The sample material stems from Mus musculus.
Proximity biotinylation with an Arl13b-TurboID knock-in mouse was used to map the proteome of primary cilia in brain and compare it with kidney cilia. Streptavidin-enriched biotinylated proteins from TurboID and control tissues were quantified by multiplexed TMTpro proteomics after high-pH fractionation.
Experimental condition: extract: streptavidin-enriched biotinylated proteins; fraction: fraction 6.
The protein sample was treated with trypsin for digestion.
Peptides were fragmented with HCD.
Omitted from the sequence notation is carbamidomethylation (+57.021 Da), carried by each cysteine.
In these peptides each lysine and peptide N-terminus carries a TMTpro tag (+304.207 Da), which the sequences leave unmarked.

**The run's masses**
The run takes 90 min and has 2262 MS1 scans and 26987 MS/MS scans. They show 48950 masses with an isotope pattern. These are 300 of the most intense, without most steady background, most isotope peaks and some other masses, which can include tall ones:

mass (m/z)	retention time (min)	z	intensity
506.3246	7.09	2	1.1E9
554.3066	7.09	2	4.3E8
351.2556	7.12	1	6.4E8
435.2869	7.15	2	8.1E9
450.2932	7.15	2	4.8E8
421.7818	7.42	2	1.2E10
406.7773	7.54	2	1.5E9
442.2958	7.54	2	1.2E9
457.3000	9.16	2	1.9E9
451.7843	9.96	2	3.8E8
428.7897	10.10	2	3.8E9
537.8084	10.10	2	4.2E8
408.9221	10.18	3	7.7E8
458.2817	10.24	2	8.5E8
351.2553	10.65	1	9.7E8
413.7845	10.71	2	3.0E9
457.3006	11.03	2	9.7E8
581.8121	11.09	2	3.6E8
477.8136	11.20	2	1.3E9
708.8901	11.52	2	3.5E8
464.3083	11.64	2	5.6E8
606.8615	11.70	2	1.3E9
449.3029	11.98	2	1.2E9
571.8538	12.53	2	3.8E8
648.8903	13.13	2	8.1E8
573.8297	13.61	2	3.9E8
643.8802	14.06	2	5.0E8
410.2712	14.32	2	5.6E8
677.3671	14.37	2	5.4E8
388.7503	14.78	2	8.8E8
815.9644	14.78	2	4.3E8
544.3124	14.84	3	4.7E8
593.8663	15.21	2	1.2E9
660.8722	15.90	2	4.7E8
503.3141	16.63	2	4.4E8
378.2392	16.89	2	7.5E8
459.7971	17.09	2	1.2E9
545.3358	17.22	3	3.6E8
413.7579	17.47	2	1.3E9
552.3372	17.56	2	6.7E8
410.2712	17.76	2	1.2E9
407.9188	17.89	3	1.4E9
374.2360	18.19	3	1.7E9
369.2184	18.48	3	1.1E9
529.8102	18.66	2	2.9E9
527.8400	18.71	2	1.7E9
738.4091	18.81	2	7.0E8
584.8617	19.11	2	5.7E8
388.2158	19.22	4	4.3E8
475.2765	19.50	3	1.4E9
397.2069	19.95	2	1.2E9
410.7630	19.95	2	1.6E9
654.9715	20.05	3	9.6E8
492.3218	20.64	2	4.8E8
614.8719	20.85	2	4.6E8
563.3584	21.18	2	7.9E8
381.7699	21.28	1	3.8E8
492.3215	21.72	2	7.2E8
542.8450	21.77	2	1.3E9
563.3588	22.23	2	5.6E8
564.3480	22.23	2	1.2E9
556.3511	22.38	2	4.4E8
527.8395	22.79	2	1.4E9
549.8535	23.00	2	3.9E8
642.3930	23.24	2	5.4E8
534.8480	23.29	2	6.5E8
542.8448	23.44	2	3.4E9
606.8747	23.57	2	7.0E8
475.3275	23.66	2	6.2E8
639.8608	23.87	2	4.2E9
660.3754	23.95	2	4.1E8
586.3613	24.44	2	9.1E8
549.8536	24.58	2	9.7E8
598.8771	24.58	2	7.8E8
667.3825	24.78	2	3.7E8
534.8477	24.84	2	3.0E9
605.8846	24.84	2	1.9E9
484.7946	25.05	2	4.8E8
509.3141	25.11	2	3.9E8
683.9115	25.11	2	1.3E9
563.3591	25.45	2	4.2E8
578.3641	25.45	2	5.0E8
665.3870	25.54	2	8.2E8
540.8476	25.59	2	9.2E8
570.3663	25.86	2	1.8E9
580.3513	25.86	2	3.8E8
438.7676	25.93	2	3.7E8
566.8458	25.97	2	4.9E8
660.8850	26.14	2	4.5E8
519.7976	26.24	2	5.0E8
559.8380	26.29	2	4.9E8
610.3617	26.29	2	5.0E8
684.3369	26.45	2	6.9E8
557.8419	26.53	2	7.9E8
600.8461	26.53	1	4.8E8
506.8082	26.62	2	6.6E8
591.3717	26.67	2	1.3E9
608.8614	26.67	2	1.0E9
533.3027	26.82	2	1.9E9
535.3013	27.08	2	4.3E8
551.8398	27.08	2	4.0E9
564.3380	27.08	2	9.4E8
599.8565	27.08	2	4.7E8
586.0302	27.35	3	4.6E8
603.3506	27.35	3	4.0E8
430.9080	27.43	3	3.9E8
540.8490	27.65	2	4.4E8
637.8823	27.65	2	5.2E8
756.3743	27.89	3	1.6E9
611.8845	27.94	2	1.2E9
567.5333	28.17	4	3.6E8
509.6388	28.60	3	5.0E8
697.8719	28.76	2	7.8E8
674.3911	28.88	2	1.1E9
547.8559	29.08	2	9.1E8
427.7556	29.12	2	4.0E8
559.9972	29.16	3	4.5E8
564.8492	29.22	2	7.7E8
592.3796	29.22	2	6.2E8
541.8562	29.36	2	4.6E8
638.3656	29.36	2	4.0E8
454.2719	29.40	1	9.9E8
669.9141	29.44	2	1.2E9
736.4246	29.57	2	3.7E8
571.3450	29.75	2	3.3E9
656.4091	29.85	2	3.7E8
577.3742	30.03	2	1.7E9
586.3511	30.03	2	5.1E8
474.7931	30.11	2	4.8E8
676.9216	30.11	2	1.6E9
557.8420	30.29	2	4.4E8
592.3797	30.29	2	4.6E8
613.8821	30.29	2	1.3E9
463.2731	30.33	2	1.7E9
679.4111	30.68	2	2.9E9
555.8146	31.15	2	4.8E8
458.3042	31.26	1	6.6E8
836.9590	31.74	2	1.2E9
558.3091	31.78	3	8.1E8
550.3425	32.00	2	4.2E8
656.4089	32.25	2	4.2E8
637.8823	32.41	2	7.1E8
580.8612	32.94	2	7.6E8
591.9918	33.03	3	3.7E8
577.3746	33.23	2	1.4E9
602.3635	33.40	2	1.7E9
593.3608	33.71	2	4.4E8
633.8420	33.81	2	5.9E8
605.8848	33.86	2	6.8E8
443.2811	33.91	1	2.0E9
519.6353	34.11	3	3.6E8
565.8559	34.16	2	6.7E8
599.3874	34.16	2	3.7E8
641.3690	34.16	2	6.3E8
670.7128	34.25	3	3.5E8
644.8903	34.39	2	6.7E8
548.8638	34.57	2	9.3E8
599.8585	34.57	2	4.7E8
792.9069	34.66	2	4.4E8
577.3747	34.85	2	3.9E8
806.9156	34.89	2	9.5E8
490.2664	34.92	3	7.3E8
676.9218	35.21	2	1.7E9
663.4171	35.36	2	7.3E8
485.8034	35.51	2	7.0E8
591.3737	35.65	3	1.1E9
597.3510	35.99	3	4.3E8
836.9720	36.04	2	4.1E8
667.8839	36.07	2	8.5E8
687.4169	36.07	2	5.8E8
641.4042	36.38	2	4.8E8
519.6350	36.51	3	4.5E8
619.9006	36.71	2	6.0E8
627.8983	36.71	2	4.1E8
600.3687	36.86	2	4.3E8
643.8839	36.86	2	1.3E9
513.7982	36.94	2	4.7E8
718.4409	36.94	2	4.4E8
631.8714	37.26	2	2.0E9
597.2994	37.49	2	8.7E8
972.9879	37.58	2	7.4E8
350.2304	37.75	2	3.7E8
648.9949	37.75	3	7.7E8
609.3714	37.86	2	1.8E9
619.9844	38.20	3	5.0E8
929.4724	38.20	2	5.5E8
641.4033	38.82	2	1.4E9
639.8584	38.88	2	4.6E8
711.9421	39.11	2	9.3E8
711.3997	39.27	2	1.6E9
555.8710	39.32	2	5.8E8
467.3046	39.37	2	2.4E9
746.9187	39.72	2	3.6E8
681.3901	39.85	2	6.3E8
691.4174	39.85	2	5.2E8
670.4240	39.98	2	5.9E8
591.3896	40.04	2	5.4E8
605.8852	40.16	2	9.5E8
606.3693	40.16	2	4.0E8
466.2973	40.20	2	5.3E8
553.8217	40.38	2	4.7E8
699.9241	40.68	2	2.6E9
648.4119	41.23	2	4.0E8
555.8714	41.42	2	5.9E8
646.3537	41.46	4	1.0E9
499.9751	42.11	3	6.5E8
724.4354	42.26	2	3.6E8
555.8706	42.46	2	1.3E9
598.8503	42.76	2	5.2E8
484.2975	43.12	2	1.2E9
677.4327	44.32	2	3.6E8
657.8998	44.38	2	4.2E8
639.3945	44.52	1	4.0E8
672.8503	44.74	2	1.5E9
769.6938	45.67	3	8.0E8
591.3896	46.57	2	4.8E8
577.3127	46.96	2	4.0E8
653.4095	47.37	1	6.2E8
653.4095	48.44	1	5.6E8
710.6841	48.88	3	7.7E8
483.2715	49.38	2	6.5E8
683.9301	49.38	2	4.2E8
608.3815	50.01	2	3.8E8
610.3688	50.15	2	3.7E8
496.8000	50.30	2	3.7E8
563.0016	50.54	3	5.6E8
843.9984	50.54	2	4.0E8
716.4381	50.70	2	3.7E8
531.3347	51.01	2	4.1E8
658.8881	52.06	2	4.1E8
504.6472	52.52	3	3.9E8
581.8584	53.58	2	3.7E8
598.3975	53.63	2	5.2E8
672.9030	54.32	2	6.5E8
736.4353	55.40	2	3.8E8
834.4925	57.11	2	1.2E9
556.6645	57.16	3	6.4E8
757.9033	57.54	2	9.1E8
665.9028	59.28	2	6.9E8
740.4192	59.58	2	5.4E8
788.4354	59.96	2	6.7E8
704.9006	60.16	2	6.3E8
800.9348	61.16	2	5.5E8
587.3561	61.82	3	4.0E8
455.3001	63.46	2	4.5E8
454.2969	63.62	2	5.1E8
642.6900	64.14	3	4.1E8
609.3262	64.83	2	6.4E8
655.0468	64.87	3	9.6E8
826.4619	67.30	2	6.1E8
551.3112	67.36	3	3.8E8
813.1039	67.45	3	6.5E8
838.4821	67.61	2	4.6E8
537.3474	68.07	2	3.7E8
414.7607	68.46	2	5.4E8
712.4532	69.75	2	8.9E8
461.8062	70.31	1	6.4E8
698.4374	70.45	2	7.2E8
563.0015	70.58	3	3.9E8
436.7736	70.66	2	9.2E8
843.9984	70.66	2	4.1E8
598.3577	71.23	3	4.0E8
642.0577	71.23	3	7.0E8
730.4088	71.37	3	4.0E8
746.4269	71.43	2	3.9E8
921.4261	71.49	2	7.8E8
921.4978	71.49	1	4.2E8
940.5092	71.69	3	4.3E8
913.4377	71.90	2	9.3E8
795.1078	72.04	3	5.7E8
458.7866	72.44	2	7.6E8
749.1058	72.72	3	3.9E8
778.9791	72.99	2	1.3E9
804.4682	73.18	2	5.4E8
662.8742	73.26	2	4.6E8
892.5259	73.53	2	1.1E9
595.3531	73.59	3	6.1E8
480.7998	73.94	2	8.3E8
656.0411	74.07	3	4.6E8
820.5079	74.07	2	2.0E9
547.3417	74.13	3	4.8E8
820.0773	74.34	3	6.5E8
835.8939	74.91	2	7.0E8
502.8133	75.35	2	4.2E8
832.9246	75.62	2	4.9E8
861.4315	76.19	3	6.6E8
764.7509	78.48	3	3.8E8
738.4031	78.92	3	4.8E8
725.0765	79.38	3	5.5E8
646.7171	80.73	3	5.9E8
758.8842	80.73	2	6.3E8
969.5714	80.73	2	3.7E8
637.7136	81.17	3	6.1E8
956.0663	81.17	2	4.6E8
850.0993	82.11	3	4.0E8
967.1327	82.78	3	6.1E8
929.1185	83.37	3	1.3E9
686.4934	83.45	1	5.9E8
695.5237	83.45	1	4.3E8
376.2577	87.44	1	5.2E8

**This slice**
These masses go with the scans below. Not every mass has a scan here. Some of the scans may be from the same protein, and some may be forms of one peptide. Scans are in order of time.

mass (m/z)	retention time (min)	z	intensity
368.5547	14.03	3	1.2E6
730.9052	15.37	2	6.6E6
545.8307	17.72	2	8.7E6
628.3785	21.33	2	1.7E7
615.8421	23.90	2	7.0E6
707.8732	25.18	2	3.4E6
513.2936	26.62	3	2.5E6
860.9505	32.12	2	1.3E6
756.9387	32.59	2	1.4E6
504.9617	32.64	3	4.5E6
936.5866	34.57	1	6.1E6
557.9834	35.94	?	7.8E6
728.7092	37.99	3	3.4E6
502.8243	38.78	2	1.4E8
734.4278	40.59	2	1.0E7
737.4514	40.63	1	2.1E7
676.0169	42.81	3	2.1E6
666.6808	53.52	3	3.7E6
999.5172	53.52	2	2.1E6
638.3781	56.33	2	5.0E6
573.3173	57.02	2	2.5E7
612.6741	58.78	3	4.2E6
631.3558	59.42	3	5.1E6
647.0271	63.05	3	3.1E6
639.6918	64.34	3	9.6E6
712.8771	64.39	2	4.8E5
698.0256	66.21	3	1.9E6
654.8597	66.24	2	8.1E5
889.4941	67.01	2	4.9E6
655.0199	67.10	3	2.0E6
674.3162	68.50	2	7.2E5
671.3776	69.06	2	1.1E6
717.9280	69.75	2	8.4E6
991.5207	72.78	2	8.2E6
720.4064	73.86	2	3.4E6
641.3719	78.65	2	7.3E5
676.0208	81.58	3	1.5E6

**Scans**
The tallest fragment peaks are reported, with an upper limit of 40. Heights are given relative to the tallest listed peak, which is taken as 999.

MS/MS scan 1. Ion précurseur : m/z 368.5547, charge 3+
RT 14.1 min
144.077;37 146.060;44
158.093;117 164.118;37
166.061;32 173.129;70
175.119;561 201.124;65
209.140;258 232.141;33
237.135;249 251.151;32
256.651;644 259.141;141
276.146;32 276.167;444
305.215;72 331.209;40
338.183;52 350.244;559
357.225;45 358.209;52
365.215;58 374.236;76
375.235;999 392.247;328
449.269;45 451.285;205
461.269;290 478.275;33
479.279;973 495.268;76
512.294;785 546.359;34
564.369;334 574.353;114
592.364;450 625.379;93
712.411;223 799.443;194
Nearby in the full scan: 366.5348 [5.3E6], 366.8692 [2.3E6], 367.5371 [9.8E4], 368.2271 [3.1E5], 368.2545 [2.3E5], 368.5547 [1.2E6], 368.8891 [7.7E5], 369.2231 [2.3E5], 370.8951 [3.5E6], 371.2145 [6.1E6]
Rank 1: SSIHVTR, probability 99%
Explained peaks: 175.119 = y1, 276.167 = y2, 375.235 = y3, 512.294 = y4, 256.651 = y4^2+, 625.379 = y5, 712.411 = y6, 392.247 = b1, 479.279 = b2, 592.364 = b3, 365.215 = b4^2+, 158.093 = y1-NH3, 259.141 = y2-NH3, 357.225 = y3-H2O, 358.209 = y3-NH3, 495.268 = y4-NH3, 461.269 = b2-H2O, 574.353 = b3-H2O, 451.285 = a2, 564.369 = a3, 173.129 = internal-SI-CO, 201.124 = internal-SI, 209.140 = internal-HV-CO, 237.135 = internal-HV, 251.151 = internal-IH, 338.183 = internal-SIH, 305.215 = tag ion

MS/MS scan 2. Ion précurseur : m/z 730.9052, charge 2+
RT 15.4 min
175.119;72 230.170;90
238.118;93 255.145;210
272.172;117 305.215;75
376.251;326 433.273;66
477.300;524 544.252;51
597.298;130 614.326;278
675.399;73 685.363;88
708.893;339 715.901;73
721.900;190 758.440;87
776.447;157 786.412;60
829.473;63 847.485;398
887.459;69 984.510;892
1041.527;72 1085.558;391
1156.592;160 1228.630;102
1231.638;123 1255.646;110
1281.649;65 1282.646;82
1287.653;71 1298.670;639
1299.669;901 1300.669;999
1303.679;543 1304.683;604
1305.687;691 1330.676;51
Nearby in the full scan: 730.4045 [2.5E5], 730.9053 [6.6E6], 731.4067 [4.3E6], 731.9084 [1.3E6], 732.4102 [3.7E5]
Rank 1: ATPTTAPGTSPR, probability 99%
Explained peaks: 175.119 = y1, 272.172 = y2, 614.326 = y6, 685.363 = y7, 786.412 = y8, 887.459 = y9, 984.510 = y10, 1085.558 = y11, 376.251 = b1, 477.300 = b2, 675.399 = b4, 776.447 = b5, 847.485 = b6, 255.145 = y2-NH3, 597.298 = y6-NH3, 758.440 = b5-H2O, 829.473 = b6-H2O, 721.900 = parent-H2O^2+, 305.215 = tag ion

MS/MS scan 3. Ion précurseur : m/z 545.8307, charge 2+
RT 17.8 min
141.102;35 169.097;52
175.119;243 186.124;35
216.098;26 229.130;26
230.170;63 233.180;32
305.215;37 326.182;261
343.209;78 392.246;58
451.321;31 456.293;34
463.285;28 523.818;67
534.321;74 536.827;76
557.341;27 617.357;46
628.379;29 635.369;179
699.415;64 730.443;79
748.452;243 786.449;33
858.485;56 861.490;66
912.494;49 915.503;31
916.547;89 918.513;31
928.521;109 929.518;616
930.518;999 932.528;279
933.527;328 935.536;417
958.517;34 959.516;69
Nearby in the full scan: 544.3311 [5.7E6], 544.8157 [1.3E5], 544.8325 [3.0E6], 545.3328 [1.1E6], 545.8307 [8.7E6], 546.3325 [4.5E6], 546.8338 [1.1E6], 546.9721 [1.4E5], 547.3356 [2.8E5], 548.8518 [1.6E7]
Rank 1: SAATLPAR, probability 99%
Explained peaks: 175.119 = y1, 343.209 = y3, 456.293 = y4, 557.341 = y5, 628.379 = y6, 699.415 = y7, 392.246 = b1, 463.285 = b2, 534.321 = b3, 635.369 = b4, 748.452 = b5, 916.547 = b7, 229.130 = y2-NH3, 326.182 = y3-NH3, 617.357 = b4-H2O, 730.443 = b5-H2O, 536.827 = parent-H2O^2+, 305.215 = tag ion

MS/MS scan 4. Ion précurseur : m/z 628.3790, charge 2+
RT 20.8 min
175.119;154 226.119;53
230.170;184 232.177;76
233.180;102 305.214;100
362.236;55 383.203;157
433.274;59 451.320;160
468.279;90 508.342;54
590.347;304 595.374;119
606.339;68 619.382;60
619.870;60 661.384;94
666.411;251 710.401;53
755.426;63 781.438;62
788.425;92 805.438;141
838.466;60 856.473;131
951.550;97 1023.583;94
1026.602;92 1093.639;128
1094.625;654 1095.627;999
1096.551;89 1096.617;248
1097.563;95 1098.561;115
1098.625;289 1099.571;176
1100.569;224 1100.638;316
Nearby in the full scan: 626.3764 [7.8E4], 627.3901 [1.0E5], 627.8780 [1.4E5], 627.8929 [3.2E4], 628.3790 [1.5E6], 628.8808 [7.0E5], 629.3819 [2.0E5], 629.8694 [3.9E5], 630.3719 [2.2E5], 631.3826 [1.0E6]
Rank 1: GALDSGK, probability 90%
Explained peaks: 451.320 = y1, 508.342 = y2, 595.374 = y3, 710.401 = y4, 362.236 = b1, 433.274 = b2, 661.384 = b4, 805.438 = b6, 619.870 = parent-NH3^2+, 305.214 = tag ion

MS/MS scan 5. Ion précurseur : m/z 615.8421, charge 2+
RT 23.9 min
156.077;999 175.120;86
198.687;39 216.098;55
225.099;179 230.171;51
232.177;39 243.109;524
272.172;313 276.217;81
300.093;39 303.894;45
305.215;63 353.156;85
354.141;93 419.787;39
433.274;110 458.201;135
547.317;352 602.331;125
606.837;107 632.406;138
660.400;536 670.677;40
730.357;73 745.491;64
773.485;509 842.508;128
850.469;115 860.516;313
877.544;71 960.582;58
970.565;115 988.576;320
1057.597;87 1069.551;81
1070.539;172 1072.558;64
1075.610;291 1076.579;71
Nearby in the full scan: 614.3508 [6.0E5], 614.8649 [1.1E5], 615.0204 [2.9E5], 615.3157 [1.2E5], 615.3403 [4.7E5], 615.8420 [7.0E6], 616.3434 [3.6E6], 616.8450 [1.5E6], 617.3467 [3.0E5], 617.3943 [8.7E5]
Rank 1: QNLLSQSH, probability 99%
Explained peaks: 156.077 = y1, 243.109 = y2, 458.201 = y4, 433.274 = b1, 547.317 = b2, 660.400 = b3, 773.485 = b4, 860.516 = b5, 988.576 = b6, 1075.610 = b7, 225.099 = y2-H2O, 353.156 = y3-H2O, 354.141 = y3-NH3, 842.508 = b5-H2O, 970.565 = b6-H2O, 1057.597 = b7-H2O, 632.406 = a3, 745.491 = a4, 960.582 = a6, 606.837 = parent-H2O^2+, 216.098 = internal-SQ, 305.215 = tag ion

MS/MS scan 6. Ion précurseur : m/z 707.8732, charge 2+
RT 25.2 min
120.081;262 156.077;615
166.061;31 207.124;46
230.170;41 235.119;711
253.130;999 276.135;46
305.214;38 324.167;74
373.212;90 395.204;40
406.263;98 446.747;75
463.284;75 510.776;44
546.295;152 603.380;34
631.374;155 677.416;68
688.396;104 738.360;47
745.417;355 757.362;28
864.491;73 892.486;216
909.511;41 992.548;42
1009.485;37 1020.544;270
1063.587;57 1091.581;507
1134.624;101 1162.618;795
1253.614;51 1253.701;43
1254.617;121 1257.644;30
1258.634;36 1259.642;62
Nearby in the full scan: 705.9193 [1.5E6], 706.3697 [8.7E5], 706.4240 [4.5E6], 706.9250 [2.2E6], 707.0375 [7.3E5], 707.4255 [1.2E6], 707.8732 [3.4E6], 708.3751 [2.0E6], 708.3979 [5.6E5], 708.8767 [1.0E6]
Rank 1: TGPAGGFQAAPH, probability 99%
Explained peaks: 156.077 = y1, 253.130 = y2, 324.167 = y3, 395.204 = y4, 1009.485 = y11, 406.263 = b1, 463.284 = b2, 631.374 = b4, 688.396 = b5, 745.417 = b6, 892.486 = b7, 1020.544 = b8, 1091.581 = b9, 1162.618 = b10, 235.119 = y2-H2O, 603.380 = a4, 864.491 = a7, 992.548 = a8, 1063.587 = a9, 1134.624 = a10, 276.135 = internal-FQ, 120.081 = imm(F), 305.214 = tag ion

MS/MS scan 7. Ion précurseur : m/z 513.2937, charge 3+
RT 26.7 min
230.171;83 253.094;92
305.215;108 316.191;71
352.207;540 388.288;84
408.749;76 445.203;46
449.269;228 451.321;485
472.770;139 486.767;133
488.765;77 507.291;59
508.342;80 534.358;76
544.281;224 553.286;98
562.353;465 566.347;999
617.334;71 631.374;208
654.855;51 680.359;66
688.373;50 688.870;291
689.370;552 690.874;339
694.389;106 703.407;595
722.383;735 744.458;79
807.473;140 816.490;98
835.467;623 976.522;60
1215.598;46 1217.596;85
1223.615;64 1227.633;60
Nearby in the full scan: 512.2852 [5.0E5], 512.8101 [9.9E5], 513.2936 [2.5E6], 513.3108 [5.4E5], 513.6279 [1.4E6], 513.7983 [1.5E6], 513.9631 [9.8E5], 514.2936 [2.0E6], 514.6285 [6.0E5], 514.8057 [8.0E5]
Rank 1: GSICLHDK, probability 99%
Explained peaks: 451.321 = y1, 566.347 = y2, 703.407 = y3, 352.207 = y3^2+, 816.490 = y4, 408.749 = y4^2+, 976.522 = y5, 488.765 = y5^2+, 449.269 = b2, 562.353 = b3, 722.383 = b4, 835.467 = b5, 486.767 = b6^2+, 544.281 = b7^2+, 534.358 = a3, 694.389 = a4, 807.473 = a5, 507.291 = parent-H2O^3+, 253.094 = internal-HD, 305.215 = tag ion

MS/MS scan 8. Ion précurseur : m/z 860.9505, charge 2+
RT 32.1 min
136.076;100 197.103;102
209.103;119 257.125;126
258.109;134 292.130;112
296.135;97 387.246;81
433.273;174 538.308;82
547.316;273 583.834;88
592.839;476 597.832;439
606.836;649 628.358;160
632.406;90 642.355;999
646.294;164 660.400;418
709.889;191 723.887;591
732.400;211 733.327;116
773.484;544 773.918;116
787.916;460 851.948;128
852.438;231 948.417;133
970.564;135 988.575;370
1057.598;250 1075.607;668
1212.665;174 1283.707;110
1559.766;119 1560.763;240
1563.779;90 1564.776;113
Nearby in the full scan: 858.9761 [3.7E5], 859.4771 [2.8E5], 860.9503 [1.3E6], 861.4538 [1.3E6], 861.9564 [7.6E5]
Relative to scan 5, this peptide measures about 490.22 Da heavier. The peaks in common include scan 5's b1, b2, b3, b4, b6 and b7. Moved by the same mass: that scan's y1 to 646.294 (y5 here), y2 to 733.327 (y6 here), y4 to 948.417 (y8 here).
Rank 1: QNLLSQSHAYQQ, probability 99%
Explained peaks: 646.294 = y5, 733.327 = y6, 948.417 = y8, 433.273 = b1, 547.316 = b2, 660.400 = b3, 773.484 = b4, 988.575 = b6, 1075.607 = b7, 1212.665 = b8, 606.836 = b8^2+, 1283.707 = b9, 642.355 = b9^2+, 723.887 = b10^2+, 787.916 = b11^2+, 257.125 = y2-H2O, 258.109 = y2-NH3, 970.564 = b6-H2O, 1057.598 = b7-H2O, 597.832 = b8-H2O^2+, 632.406 = a3, 851.948 = parent-H2O^2+, 852.438 = parent-NH3^2+, 209.103 = internal-HA, 292.130 = internal-YQ, 296.135 = internal-SHA, 136.076 = imm(Y)

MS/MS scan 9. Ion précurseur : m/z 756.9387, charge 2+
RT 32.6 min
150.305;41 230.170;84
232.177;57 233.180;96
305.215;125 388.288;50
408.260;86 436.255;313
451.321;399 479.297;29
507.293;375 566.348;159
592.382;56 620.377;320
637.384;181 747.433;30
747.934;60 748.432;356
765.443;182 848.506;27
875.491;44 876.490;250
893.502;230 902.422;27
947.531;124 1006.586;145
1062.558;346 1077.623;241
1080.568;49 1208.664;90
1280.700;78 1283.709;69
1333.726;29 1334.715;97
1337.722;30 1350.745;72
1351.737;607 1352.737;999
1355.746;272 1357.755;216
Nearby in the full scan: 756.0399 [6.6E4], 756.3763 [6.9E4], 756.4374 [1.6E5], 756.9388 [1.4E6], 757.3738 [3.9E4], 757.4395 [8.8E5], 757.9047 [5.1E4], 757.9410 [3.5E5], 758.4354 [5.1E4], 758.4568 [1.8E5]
Rank 1: MAIQQADK, probability 99%
Explained peaks: 451.321 = y1, 566.348 = y2, 637.384 = y3, 765.443 = y4, 893.502 = y5, 1006.586 = y6, 1077.623 = y7, 436.255 = b1, 507.293 = b2, 620.377 = b3, 748.432 = b4, 876.490 = b5, 947.531 = b6, 1062.558 = b7, 747.433 = y4-H2O, 875.491 = y5-H2O, 408.260 = a1, 479.297 = a2, 592.382 = a3, 747.934 = parent-H2O^2+, 305.215 = tag ion

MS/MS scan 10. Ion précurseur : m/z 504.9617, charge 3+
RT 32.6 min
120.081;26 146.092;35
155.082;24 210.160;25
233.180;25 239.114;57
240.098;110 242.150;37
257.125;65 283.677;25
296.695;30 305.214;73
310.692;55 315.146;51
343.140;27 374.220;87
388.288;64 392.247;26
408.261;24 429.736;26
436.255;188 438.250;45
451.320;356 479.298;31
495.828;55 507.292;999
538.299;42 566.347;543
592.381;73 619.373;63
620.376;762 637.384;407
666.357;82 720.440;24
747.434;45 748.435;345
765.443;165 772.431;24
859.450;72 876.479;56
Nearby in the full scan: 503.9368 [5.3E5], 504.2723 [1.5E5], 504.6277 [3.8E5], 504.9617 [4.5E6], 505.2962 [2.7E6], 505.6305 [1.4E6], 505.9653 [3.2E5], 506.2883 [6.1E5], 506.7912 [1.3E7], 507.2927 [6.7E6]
The same neutral mass as scan 9, in a different charge state and at about the same time. Shared peaks include scan 9's b1, b2, b3, b4, y1, y2, y3 and y4.
Rank 1: MAIQQADK, probability 99%
Explained peaks: 451.320 = y1, 566.347 = y2, 283.677 = y2^2+, 637.384 = y3, 765.443 = y4, 436.255 = b1, 507.292 = b2, 620.376 = b3, 748.435 = b4, 619.373 = y3-H2O, 747.434 = y4-H2O, 374.220 = y4-H2O^2+, 438.250 = y5-H2O^2+, 408.261 = a1, 479.298 = a2, 592.381 = a3, 720.440 = a4, 242.150 = internal-IQ, 257.125 = internal-QQ, 305.214 = tag ion

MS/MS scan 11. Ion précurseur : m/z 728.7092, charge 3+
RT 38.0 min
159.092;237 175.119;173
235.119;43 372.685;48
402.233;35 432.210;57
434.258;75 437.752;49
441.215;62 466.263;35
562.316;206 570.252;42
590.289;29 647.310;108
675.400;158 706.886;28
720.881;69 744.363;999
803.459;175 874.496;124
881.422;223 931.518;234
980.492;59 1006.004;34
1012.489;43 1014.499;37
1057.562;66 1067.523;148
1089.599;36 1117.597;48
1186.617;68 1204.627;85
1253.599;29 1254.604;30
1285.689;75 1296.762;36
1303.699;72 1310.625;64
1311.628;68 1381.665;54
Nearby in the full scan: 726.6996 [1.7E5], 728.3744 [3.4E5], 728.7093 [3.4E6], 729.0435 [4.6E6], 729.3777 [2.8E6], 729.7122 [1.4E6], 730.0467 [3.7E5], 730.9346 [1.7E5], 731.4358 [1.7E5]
Rank 1: EQLQAGWSVHPGAQTDR, probability 99%
Explained peaks: 175.119 = y1, 590.289 = y5, 647.310 = y6, 744.363 = y7, 372.685 = y7^2+, 881.422 = y8, 441.215 = y8^2+, 980.492 = y9, 1067.523 = y10, 1253.599 = y11, 1310.625 = y12, 1381.665 = y13, 434.258 = b1, 562.316 = b2, 675.400 = b3, 803.459 = b4, 874.496 = b5, 931.518 = b6, 1117.597 = b7, 1204.627 = b8, 1303.699 = b9, 720.881 = b10^2+, 432.210 = y8-H2O^2+, 1186.617 = b8-H2O, 1285.689 = b9-H2O, 1089.599 = a7, 235.119 = internal-HP, 570.252 = internal-PGAQTD, 159.092 = imm(W), 1254.604 = y11 M+1, 1311.628 = y12 M+1

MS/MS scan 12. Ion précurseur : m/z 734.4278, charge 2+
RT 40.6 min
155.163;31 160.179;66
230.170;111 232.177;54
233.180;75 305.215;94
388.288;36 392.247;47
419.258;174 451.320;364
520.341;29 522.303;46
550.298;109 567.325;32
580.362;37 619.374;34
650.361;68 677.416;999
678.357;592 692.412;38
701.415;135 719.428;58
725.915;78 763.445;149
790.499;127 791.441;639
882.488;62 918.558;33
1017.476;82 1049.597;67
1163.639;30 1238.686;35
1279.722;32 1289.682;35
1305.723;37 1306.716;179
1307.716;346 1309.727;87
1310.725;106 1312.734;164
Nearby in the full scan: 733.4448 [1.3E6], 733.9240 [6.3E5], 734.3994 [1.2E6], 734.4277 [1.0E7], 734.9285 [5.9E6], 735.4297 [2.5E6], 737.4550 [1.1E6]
Rank 1: NMQIPEK, probability 99%
Explained peaks: 451.320 = y1, 580.362 = y2, 677.416 = y3, 790.499 = y4, 918.558 = y5, 1049.597 = y6, 419.258 = b1, 550.298 = b2, 678.357 = b3, 791.441 = b4, 522.303 = a2, 650.361 = a3, 763.445 = a4, 725.915 = parent-NH3^2+, 305.215 = tag ion

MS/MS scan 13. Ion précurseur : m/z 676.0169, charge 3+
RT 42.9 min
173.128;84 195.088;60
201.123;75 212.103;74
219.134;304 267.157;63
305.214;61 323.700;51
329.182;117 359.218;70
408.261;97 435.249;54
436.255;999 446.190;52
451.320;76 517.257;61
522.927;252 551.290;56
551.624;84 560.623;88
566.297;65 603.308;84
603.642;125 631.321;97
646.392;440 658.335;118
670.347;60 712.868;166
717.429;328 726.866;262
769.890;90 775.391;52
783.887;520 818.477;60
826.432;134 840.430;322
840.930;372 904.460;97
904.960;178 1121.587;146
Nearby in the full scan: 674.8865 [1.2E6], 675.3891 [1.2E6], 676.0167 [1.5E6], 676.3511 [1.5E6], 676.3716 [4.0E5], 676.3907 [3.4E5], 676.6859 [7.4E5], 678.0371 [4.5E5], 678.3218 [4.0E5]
Rank 1: MPLATSTDHGHNLQTV, probability 99%
Explained peaks: 219.134 = y2, 436.255 = b1, 646.392 = b3, 717.429 = b4, 818.477 = b5, 1121.587 = b8, 658.335 = b10^2+, 726.866 = b11^2+, 783.887 = b12^2+, 840.430 = b13^2+, 904.460 = b14^2+, 201.123 = y2-H2O, 329.182 = y3-H2O, 408.261 = a1, 670.347 = parent-NH3^3+, 195.088 = internal-HG, 446.190 = internal-HGHN, 305.214 = tag ion, 840.930 = b13^2+ M+1, 904.960 = b14^2+ M+1

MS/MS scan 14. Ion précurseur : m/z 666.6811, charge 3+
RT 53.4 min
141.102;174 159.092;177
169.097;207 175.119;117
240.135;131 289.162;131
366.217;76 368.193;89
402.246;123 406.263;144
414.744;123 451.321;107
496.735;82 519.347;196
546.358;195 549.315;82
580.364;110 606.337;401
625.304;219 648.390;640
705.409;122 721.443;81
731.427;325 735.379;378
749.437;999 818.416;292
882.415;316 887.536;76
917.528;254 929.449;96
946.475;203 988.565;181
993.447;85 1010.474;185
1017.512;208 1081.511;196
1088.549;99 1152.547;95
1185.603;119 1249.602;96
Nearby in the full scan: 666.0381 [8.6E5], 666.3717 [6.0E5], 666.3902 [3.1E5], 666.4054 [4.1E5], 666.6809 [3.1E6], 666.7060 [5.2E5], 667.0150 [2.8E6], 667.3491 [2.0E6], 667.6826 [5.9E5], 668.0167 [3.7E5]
Rank 1: TLETPAAQM(ox)EGFLNR, probability 99%
Explained peaks: 175.119 = y1, 289.162 = y2, 402.246 = y3, 549.315 = y4, 606.337 = y5, 735.379 = y6, 368.193 = y6^2+, 882.415 = y7, 1010.474 = y8, 1081.511 = y9, 1152.547 = y10, 1249.602 = y11, 625.304 = y11^2+, 406.263 = b1, 519.347 = b2, 648.390 = b3, 749.437 = b4, 917.528 = b6, 988.565 = b7, 818.416 = y7-CH4SO, 946.475 = y8-CH4SO, 993.447 = y8-NH3, 496.735 = y8-H2O^2+, 1017.512 = y9-CH4SO, 1088.549 = y10-CH4SO, 1185.603 = y11-CH4SO, 731.427 = b4-H2O, 721.443 = a4, 141.102 = internal-PA-CO, 169.097 = internal-PA, 240.135 = internal-PAA

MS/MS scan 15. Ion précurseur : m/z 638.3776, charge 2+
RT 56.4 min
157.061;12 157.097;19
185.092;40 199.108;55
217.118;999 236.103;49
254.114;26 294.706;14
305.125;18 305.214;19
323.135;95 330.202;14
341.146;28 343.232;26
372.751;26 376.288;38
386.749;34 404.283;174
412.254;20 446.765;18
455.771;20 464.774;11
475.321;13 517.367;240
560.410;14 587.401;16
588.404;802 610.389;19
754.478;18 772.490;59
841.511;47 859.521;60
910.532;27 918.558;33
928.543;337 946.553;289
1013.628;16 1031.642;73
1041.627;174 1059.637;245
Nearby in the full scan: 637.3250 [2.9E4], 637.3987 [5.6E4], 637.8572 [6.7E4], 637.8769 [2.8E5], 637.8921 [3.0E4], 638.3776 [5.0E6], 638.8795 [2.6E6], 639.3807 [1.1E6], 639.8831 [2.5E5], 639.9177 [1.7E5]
Rank 1: VIAPSSSLPT, probability 99%
Explained peaks: 217.118 = y2, 330.202 = y3, 404.283 = b1, 517.367 = b2, 588.404 = b3, 772.490 = b5, 859.521 = b6, 946.553 = b7, 1059.637 = b8, 199.108 = y2-H2O, 754.478 = b5-H2O, 841.511 = b6-H2O, 928.543 = b7-H2O, 1041.627 = b8-H2O, 376.288 = a1, 560.410 = a3, 918.558 = a7, 1031.642 = a8, 157.097 = internal-PS-CO, 185.092 = internal-PS, 305.214 = tag ion

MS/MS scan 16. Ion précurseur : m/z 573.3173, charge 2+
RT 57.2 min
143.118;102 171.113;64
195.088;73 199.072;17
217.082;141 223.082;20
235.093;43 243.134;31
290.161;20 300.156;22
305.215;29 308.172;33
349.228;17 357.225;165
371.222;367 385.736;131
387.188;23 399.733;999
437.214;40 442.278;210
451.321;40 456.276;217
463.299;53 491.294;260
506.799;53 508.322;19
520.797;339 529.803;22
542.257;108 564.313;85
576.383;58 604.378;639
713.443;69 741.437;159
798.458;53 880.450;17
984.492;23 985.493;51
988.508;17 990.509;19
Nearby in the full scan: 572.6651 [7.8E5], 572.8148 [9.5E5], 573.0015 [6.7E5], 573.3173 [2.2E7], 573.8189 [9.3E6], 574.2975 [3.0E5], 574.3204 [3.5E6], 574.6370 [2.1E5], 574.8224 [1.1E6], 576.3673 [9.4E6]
Rank 1: WLHGLES, probability 98%
Explained peaks: 235.093 = y2, 542.257 = y5, 491.294 = b1, 604.378 = b2, 741.437 = b3, 798.458 = b4, 399.733 = b4^2+, 456.276 = b5^2+, 520.797 = b6^2+, 217.082 = y2-H2O, 387.188 = y4-H2O, 463.299 = a1, 576.383 = a2, 713.443 = a3, 564.313 = parent-H2O^2+, 143.118 = internal-GL-CO, 171.113 = internal-GL, 195.088 = internal-HG, 243.134 = internal-LE, 300.156 = internal-GLE, 308.172 = internal-LHG, 437.214 = internal-HGLE, 305.215 = tag ion

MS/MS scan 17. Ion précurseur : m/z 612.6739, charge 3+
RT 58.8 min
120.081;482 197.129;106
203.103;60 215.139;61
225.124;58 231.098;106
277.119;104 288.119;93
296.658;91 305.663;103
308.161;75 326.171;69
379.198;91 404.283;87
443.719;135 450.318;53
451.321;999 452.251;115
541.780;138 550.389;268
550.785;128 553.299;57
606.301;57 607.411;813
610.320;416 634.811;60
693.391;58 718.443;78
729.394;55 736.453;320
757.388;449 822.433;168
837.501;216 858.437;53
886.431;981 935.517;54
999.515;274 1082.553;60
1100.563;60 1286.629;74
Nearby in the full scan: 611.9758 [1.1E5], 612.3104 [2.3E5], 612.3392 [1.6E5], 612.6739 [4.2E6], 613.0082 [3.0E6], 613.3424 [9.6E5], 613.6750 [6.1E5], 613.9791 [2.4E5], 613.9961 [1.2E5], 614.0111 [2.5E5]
Rank 1: M(ox)TGFELTEGVK, probability 99%
Explained peaks: 451.321 = y1, 550.389 = y2, 607.411 = y3, 736.453 = y4, 837.501 = y5, 452.251 = b1, 553.299 = b2, 610.320 = b3, 757.388 = b4, 886.431 = b5, 999.515 = b6, 1100.563 = b7, 1286.629 = b9, 718.443 = y4-H2O, 693.391 = b4-CH4SO, 822.433 = b5-CH4SO, 935.517 = b6-CH4SO, 1082.553 = b7-H2O, 729.394 = a4, 858.437 = a5, 197.129 = internal-LT-H2O, 203.103 = internal-TE-CO, 215.139 = internal-LT, 231.098 = internal-TE, 277.119 = internal-FE, 288.119 = internal-TEG, 120.081 = imm(F)

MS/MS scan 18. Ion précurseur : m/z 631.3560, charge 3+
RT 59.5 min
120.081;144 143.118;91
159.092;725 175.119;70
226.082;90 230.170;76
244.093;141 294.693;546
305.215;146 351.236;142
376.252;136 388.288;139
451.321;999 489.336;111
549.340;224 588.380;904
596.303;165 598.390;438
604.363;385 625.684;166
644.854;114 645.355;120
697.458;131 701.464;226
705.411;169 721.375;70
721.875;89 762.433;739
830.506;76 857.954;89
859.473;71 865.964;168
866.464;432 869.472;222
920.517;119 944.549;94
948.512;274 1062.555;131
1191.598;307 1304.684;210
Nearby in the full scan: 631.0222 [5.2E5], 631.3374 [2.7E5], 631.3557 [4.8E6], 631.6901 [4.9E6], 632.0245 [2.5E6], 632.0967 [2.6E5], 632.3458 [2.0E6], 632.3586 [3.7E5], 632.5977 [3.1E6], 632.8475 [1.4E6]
Rank 1: ALDTGWNELHK, probability 99%
Explained peaks: 451.321 = y1, 588.380 = y2, 294.693 = y2^2+, 701.464 = y3, 351.236 = y3^2+, 830.506 = y4, 944.549 = y5, 644.854 = y8^2+, 376.252 = b1, 489.336 = b2, 604.363 = b3, 705.411 = b4, 762.433 = b5, 948.512 = b6, 1062.555 = b7, 1191.598 = b8, 1304.684 = b9, 721.375 = b10^2+, 920.517 = a6, 625.684 = parent-NH3^3+, 226.082 = internal-NE-H2O, 244.093 = internal-NE, 159.092 = imm(W), 305.215 = tag ion, 645.355 = y8^2+ M+1, 721.875 = b10^2+ M+1

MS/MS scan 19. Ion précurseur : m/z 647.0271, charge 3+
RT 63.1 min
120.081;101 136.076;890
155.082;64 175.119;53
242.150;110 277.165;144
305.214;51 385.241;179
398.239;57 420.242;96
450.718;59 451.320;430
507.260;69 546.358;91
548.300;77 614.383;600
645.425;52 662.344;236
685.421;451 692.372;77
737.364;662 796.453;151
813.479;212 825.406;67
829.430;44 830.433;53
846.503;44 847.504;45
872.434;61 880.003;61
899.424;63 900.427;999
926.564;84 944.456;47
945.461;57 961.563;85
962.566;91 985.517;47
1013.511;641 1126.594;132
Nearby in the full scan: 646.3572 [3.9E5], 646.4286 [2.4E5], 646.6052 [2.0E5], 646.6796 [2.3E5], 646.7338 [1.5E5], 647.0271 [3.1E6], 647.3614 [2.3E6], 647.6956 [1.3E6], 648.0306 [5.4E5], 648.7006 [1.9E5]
Rank 1: DTSEYIIQAYK, probability 99%
Explained peaks: 451.320 = y1, 614.383 = y2, 685.421 = y3, 813.479 = y4, 926.564 = y5, 420.242 = b1, 737.364 = b4, 900.427 = b5, 1013.511 = b6, 1126.594 = b7, 796.453 = y4-NH3, 872.434 = a5, 985.517 = a6, 242.150 = internal-IQ, 136.076 = imm(Y), 305.214 = tag ion

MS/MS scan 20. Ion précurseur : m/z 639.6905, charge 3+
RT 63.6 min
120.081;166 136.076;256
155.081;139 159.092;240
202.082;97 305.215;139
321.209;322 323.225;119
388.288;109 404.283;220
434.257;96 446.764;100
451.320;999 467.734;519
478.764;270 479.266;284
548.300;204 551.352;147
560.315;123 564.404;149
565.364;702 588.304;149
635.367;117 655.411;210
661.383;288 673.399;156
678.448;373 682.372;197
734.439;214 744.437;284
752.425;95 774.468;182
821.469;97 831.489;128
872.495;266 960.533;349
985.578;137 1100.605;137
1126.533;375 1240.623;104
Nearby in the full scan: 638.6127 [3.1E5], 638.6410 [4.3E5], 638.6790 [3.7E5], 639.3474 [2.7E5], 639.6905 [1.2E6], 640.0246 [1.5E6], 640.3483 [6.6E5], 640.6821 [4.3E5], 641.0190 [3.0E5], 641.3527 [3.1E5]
Rank 1: VFSNSDDGLINK, probability 95%
Explained peaks: 451.320 = y1, 565.364 = y2, 678.448 = y3, 404.283 = b1, 551.352 = b2, 752.425 = b4, 1126.533 = b8, 120.081 = imm(F), 305.215 = tag ion

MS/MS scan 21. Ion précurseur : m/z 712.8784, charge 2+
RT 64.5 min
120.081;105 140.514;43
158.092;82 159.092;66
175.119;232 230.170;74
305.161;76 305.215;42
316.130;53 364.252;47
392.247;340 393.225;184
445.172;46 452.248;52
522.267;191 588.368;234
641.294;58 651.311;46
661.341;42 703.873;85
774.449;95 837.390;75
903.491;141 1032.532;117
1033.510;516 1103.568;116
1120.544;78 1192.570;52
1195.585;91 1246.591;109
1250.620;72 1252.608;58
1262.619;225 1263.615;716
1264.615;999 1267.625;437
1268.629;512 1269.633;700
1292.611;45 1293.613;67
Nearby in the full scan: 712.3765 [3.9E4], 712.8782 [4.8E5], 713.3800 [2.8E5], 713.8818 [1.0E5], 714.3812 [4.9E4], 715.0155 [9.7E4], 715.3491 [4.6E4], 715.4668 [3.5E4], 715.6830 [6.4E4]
Rank 1: SPVWEEAFR, probability 99%
Explained peaks: 175.119 = y1, 393.225 = y3, 522.267 = y4, 651.311 = y5, 837.390 = y6, 1033.510 = y8, 392.247 = b1, 588.368 = b3, 774.449 = b4, 903.491 = b5, 1032.532 = b6, 1103.568 = b7, 158.092 = y1-NH3, 305.161 = y2-NH3, 364.252 = a1, 703.873 = parent-H2O^2+, 445.172 = internal-WEE, 641.294 = internal-PVWEE, 120.081 = imm(F), 159.092 = imm(W), 305.215 = tag ion

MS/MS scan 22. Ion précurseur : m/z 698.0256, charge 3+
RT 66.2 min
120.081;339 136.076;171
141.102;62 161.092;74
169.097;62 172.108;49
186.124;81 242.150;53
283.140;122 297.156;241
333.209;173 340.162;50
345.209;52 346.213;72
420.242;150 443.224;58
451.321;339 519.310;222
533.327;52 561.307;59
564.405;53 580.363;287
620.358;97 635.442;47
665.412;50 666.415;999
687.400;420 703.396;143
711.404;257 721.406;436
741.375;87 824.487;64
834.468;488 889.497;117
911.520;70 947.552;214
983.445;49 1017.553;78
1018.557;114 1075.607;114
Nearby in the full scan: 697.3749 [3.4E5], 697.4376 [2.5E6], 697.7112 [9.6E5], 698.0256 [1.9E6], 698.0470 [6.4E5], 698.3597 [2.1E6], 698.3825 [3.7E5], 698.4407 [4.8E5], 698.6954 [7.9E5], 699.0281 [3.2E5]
Rank 1: DVPAFLQQSQSSGPGQAA, probability 90%
Explained peaks: 161.092 = y2, 443.224 = y5, 420.242 = b1, 519.310 = b2, 687.400 = b4, 834.468 = b5, 947.552 = b6, 1075.607 = b7, 283.140 = internal-PGQ, 340.162 = internal-GPGQ, 120.081 = imm(F)

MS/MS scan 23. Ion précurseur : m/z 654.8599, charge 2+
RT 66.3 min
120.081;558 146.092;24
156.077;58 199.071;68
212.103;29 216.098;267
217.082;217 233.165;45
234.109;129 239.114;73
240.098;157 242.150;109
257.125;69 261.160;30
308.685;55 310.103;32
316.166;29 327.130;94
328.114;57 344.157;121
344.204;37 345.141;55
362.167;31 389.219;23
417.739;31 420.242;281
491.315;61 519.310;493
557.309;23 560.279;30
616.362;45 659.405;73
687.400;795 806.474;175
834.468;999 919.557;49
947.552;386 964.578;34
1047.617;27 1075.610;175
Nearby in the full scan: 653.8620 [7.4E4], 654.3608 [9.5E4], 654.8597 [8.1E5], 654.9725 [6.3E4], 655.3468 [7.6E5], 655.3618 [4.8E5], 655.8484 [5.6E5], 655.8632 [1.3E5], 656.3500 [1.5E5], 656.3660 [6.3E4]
Against scan 22, this peptide measures about 783.35 Da lighter. Recurring here: scan 22's b1, b2, b4, b5, b6 and b7.
Rank 1: DVPAFLQQS, probability 99%
Explained peaks: 234.109 = y2, 362.167 = y3, 420.242 = b1, 519.310 = b2, 616.362 = b3, 687.400 = b4, 834.468 = b5, 947.552 = b6, 1075.610 = b7, 216.098 = y2-H2O, 217.082 = y2-NH3, 344.157 = y3-H2O, 345.141 = y3-NH3, 491.315 = a2, 659.405 = a4, 806.474 = a5, 919.557 = a6, 1047.617 = a7, 233.165 = internal-FL-CO, 242.150 = internal-LQ, 257.125 = internal-QQ, 261.160 = internal-FL, 316.166 = internal-PAF, 389.219 = internal-FLQ, 557.309 = internal-PAFLQ, 120.081 = imm(F)

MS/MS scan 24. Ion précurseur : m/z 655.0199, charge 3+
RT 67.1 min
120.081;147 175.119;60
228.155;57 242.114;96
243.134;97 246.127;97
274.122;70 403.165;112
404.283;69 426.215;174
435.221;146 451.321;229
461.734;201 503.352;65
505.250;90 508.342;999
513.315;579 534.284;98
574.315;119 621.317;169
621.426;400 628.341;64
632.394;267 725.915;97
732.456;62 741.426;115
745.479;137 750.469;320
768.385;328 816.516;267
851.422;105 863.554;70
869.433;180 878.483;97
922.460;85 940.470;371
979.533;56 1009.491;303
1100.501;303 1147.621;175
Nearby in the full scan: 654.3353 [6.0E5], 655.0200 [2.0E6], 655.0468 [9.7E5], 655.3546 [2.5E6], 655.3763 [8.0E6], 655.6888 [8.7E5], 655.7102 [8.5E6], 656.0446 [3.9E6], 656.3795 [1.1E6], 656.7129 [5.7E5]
Rank 1: NDSFTACIELGK, probability 99%
Explained peaks: 451.321 = y1, 508.342 = y2, 621.426 = y3, 750.469 = y4, 863.554 = y5, 534.284 = b2, 621.317 = b3, 768.385 = b4, 869.433 = b5, 940.470 = b6, 1100.501 = b7, 732.456 = y4-H2O, 851.422 = b5-H2O, 922.460 = b6-H2O, 243.134 = internal-IE, 246.127 = internal-CI-CO, 274.122 = internal-CI, 403.165 = internal-CIE, 120.081 = imm(F)

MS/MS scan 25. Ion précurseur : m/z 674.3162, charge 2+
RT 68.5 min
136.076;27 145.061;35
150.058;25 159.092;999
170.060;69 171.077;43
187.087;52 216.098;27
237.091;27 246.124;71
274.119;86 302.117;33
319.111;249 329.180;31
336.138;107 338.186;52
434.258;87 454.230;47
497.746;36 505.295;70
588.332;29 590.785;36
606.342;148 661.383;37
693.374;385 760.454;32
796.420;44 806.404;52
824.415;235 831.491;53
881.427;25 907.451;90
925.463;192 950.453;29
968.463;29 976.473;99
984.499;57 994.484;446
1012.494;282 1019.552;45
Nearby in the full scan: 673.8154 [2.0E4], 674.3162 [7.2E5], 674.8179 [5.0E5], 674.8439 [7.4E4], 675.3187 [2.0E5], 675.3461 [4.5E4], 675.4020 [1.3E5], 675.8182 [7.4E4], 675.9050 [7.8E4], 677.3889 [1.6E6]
Rank 1: EATSMTSWM, probability 99%
Explained peaks: 150.058 = y1, 336.138 = y2, 434.258 = b1, 505.295 = b2, 606.342 = b3, 693.374 = b4, 824.415 = b5, 925.463 = b6, 1012.494 = b7, 588.332 = b3-H2O, 806.404 = b5-H2O, 907.451 = b6-H2O, 994.484 = b7-H2O, 796.420 = a5, 984.499 = a7, 246.124 = internal-SW-CO, 274.119 = internal-SW, 159.092 = imm(W)

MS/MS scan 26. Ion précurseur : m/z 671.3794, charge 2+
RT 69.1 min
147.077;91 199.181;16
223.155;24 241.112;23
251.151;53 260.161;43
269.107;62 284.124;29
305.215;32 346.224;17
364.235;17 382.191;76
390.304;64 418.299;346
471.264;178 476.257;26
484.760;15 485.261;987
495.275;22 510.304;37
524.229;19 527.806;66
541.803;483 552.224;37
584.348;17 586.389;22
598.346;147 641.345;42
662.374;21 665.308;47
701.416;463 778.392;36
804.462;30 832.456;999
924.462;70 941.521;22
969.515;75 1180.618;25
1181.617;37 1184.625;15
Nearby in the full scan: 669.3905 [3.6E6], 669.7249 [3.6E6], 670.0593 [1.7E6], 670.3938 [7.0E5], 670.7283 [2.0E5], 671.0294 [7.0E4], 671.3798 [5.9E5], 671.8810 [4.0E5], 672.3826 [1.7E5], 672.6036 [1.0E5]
Rank 1: IPADMHLLQ, probability 99%
Explained peaks: 147.077 = y1, 260.161 = y2, 510.304 = y4, 641.345 = y5, 924.462 = y8, 418.299 = b1, 586.389 = b3, 701.416 = b4, 832.456 = b5, 969.515 = b6, 485.261 = b6^2+, 541.803 = b7^2+, 598.346 = b8^2+, 476.257 = b6-H2O^2+, 390.304 = a1, 804.462 = a5, 941.521 = a6, 662.374 = parent-H2O^2+, 223.155 = internal-HL-CO, 241.112 = internal-MH-CO, 251.151 = internal-HL, 269.107 = internal-MH, 284.124 = internal-PAD, 364.235 = internal-HLL, 382.191 = internal-MHL, 495.275 = internal-MHLL, 552.224 = internal-PADMH, 665.308 = internal-PADMHL, 305.215 = tag ion

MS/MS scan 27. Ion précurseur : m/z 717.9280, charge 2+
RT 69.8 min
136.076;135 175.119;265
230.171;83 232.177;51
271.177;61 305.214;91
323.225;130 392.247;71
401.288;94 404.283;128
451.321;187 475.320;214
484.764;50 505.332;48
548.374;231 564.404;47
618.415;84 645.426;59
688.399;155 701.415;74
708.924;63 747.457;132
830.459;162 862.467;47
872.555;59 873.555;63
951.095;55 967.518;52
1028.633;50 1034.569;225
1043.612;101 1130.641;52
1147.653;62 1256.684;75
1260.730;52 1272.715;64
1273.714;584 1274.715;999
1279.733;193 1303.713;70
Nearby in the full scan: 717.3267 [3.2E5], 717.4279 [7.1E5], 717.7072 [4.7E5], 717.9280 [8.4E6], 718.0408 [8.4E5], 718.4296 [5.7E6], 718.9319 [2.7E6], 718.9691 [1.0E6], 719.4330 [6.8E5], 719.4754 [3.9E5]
Rank 1: SLLETGELLR, probability 99%
Explained peaks: 175.119 = y1, 401.288 = y3, 688.399 = y6, 1043.612 = y9, 392.247 = b1, 505.332 = b2, 618.415 = b3, 747.457 = b4, 1034.569 = b7, 1147.653 = b8, 1260.730 = b9, 271.177 = y2-NH3, 708.924 = parent-H2O^2+, 305.214 = tag ion

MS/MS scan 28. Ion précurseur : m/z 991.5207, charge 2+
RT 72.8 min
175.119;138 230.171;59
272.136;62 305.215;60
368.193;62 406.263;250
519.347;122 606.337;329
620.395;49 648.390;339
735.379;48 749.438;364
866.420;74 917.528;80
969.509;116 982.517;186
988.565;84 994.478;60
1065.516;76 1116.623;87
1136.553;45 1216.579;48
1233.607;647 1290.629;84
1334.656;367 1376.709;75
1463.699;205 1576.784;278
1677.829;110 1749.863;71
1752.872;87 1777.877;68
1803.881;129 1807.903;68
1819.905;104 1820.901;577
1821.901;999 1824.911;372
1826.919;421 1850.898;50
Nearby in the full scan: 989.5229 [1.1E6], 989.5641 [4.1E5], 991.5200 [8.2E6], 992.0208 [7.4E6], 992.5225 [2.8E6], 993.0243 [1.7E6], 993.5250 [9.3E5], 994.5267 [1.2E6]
Compared with scan 14, the neutral mass is about 15.99 Da lighter. The peaks in common include that scan's b2, b3, b4, b6, b7, y1, y5 and y6. Moved by the same mass: scan 14's y7 to 866.420, y8 to 994.478, y9 to 1065.516, y10 to 1136.553, y11 to 1233.607.
Rank 1: TLETPAAQMEGFLNR, probability 99%
Explained peaks: 175.119 = y1, 606.337 = y5, 735.379 = y6, 866.420 = y7, 994.478 = y8, 1065.516 = y9, 1136.553 = y10, 1233.607 = y11, 1334.656 = y12, 1463.699 = y13, 1576.784 = y14, 406.263 = b1, 519.347 = b2, 648.390 = b3, 749.438 = b4, 917.528 = b6, 988.565 = b7, 1116.623 = b8, 1376.709 = b10, 272.136 = y2-NH3, 1216.579 = y11-NH3, 620.395 = a3, 982.517 = parent-H2O^2+, 368.193 = internal-PAAQ, 305.215 = tag ion

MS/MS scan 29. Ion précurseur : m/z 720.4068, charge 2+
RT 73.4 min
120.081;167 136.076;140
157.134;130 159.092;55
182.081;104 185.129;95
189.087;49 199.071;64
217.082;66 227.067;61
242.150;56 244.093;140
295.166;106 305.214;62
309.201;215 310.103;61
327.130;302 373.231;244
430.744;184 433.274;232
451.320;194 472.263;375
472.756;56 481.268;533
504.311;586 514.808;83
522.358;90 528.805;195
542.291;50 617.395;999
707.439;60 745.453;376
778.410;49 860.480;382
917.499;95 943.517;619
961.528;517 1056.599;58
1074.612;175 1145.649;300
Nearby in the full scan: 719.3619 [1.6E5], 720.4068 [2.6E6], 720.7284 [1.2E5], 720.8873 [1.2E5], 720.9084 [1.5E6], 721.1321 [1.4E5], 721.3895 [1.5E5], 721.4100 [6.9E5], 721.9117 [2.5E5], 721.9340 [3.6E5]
Rank 1: QALQDTLALY, probability 99%
Explained peaks: 182.081 = y1, 295.166 = y2, 433.274 = b1, 504.311 = b2, 617.395 = b3, 745.453 = b4, 860.480 = b5, 961.528 = b6, 1074.612 = b7, 1145.649 = b8, 943.517 = b6-H2O, 1056.599 = b7-H2O, 157.134 = internal-AL-CO, 185.129 = internal-AL, 189.087 = internal-DT-CO, 199.071 = internal-DT-H2O, 217.082 = internal-DT, 242.150 = internal-LQ, 244.093 = internal-QD, 136.076 = imm(Y), 305.214 = tag ion

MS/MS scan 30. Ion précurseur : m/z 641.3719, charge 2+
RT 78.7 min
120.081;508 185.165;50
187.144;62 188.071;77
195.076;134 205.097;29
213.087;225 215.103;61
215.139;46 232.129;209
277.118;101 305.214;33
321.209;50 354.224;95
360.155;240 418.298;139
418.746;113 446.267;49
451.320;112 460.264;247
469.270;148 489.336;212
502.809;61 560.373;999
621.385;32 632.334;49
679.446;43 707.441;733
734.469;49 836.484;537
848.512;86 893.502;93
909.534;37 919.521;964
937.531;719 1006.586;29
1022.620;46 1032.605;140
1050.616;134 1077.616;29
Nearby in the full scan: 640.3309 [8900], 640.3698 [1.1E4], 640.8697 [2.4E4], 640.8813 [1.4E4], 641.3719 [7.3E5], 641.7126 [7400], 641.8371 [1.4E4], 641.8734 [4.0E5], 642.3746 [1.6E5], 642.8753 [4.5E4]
Rank 1: LAAFETLVN, probability 99%
Explained peaks: 232.129 = y2, 418.298 = b1, 489.336 = b2, 560.373 = b3, 707.441 = b4, 836.484 = b5, 937.531 = b6, 1050.616 = b7, 215.103 = y2-NH3, 919.521 = b6-H2O, 1032.605 = b7-H2O, 679.446 = a4, 909.534 = a6, 1022.620 = a7, 187.144 = internal-TL-CO, 215.139 = internal-TL, 277.118 = internal-FE, 120.081 = imm(F), 305.214 = tag ion

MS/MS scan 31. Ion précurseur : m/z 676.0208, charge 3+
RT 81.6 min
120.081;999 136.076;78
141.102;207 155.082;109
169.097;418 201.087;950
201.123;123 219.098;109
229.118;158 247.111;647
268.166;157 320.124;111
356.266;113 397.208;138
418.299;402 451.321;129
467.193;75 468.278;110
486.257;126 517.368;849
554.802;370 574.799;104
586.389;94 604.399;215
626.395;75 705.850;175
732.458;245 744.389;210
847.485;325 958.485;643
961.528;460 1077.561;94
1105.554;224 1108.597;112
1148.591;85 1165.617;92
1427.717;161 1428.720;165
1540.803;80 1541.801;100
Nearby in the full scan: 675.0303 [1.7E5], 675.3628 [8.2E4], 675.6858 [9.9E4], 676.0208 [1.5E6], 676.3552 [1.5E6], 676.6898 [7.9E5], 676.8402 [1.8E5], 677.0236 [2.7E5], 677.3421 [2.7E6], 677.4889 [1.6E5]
Rank 1: LVSQDNFGFDLPAVEA, probability 99%
Explained peaks: 219.098 = y2, 486.257 = y5, 418.299 = b1, 517.368 = b2, 604.399 = b3, 732.458 = b4, 847.485 = b5, 961.528 = b6, 1108.597 = b7, 1165.617 = b8, 1427.717 = b10, 1540.803 = b11, 201.087 = y2-H2O, 586.389 = b3-H2O, 1148.591 = b8-NH3, 141.102 = internal-PA-CO, 169.097 = internal-PA, 201.123 = internal-DL-CO, 229.118 = internal-DL, 268.166 = internal-PAV, 320.124 = internal-GFD, 397.208 = internal-DLPA, 467.193 = internal-FGFD, 120.081 = imm(F), 1428.720 = b10 M+1, 1541.801 = b11 M+1

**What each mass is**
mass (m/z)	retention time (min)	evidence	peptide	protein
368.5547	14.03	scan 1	SSIHVTR	Sfxn3
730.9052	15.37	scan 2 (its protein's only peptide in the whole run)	ATPTTAPGTSPR	Agap3 (rests on one peptide)
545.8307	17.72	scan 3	SAATLPAR	Sptbn1
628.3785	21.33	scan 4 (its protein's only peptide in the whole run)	GALDSGK	Bcorl1 (rests on one peptide)
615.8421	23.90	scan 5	QNLLSQSH	Sptbn1
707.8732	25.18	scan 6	TGPAGGFQAAPH	Rph3a
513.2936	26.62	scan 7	GSICLHDK	Mblac2
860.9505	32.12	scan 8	QNLLSQSHAYQQ	Sptbn1
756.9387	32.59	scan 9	MAIQQADK	Naa25
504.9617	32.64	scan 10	MAIQQADK	Naa25
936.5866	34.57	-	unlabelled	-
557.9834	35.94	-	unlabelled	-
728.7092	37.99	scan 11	EQLQAGWSVHPGAQTDR	Rph3a
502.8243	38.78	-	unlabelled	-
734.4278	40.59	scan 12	NMQIPEK	Sptbn1
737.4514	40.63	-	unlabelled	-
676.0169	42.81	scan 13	MPLATSTDHGHNLQTV	Sptbn1
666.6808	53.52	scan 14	TLETPAAQM(ox)EGFLNR	Sptbn1
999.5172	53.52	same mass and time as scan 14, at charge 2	TLETPAAQM(ox)EGFLNR	Sptbn1
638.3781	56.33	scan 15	VIAPSSSLPT	DSG1 of Homo sapiens, a contaminant
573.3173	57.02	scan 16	WLHGLES	Sptbn1
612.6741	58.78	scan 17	M(ox)TGFELTEGVK	DSG1 of Homo sapiens, a contaminant
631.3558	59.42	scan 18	ALDTGWNELHK	Sptbn1
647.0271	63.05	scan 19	DTSEYIIQAYK	Naa25
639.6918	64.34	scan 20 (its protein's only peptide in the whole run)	VFSNSDDGLINK	Fbxl2 (rests on one peptide)
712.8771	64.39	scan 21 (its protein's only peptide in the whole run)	SPVWEEAFR	Esyt1 (rests on one peptide)
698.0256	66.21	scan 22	DVPAFLQQSQSSGPGQAA	Psmd13
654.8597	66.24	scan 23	DVPAFLQQS	Psmd13
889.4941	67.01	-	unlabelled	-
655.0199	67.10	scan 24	NDSFTACIELGK	Sptbn1
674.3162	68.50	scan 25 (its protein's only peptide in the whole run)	EATSMTSWM	Snx14 (rests on one peptide)
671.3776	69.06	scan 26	IPADMHLLQ	Ppp4r4
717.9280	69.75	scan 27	SLLETGELLR	Naa25
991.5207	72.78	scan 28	TLETPAAQMEGFLNR	Sptbn1
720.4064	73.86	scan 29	QALQDTLALY	Sptbn1
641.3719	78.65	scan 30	LAAFETLVN	Ppp4r4
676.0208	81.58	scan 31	LVSQDNFGFDLPAVEA	Sptbn1

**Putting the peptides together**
- Scans 3, 5, 8, 12, 13, 14, 16, 18, 24, 28, 29 and 31: 11 peptides of Spectrin beta chain, non-erythrocytic 1 (Sptbn1, Q62261). These scans cover residues 444-459, 843-852, 874-880, 1146-1156, 1162-1173, 1395-1401, 1505-1520, 1964-1975 and 2183-2205 of its 2363 residues.
- Scans 6 and 11: 2 peptides of Rabphilin-3A (Rph3a, P47708). These scans cover residues 23-39 and 334-345 of its 681 residues.
- Scans 9, 10, 19 and 27: 3 peptides of N-alpha-acetyltransferase 25, NatB auxiliary subunit (Naa25, Q8BWZ3). These scans cover residues 29-36, 576-586 and 952-961 of its 972 residues.
- Scans 15 and 17: 2 peptides of Desmoglein-1 (DSG1, Q02413, Homo sapiens), a common contaminant. These scans cover residues 651-661 and 898-907 of its 1049 residues.
- Scans 22 and 23: 2 peptides of 26S proteasome non-ATPase regulatory subunit 13 (Psmd13, Q9WVJ2). These scans cover residues 3-20 of its 376 residues.
- Scans 26 and 30: 2 peptides of Serine/threonine-protein phosphatase 4 regulatory subunit 4 (Ppp4r4, Q8C0Y0). These scans cover residues 271-279 and 640-648 of its 875 residues.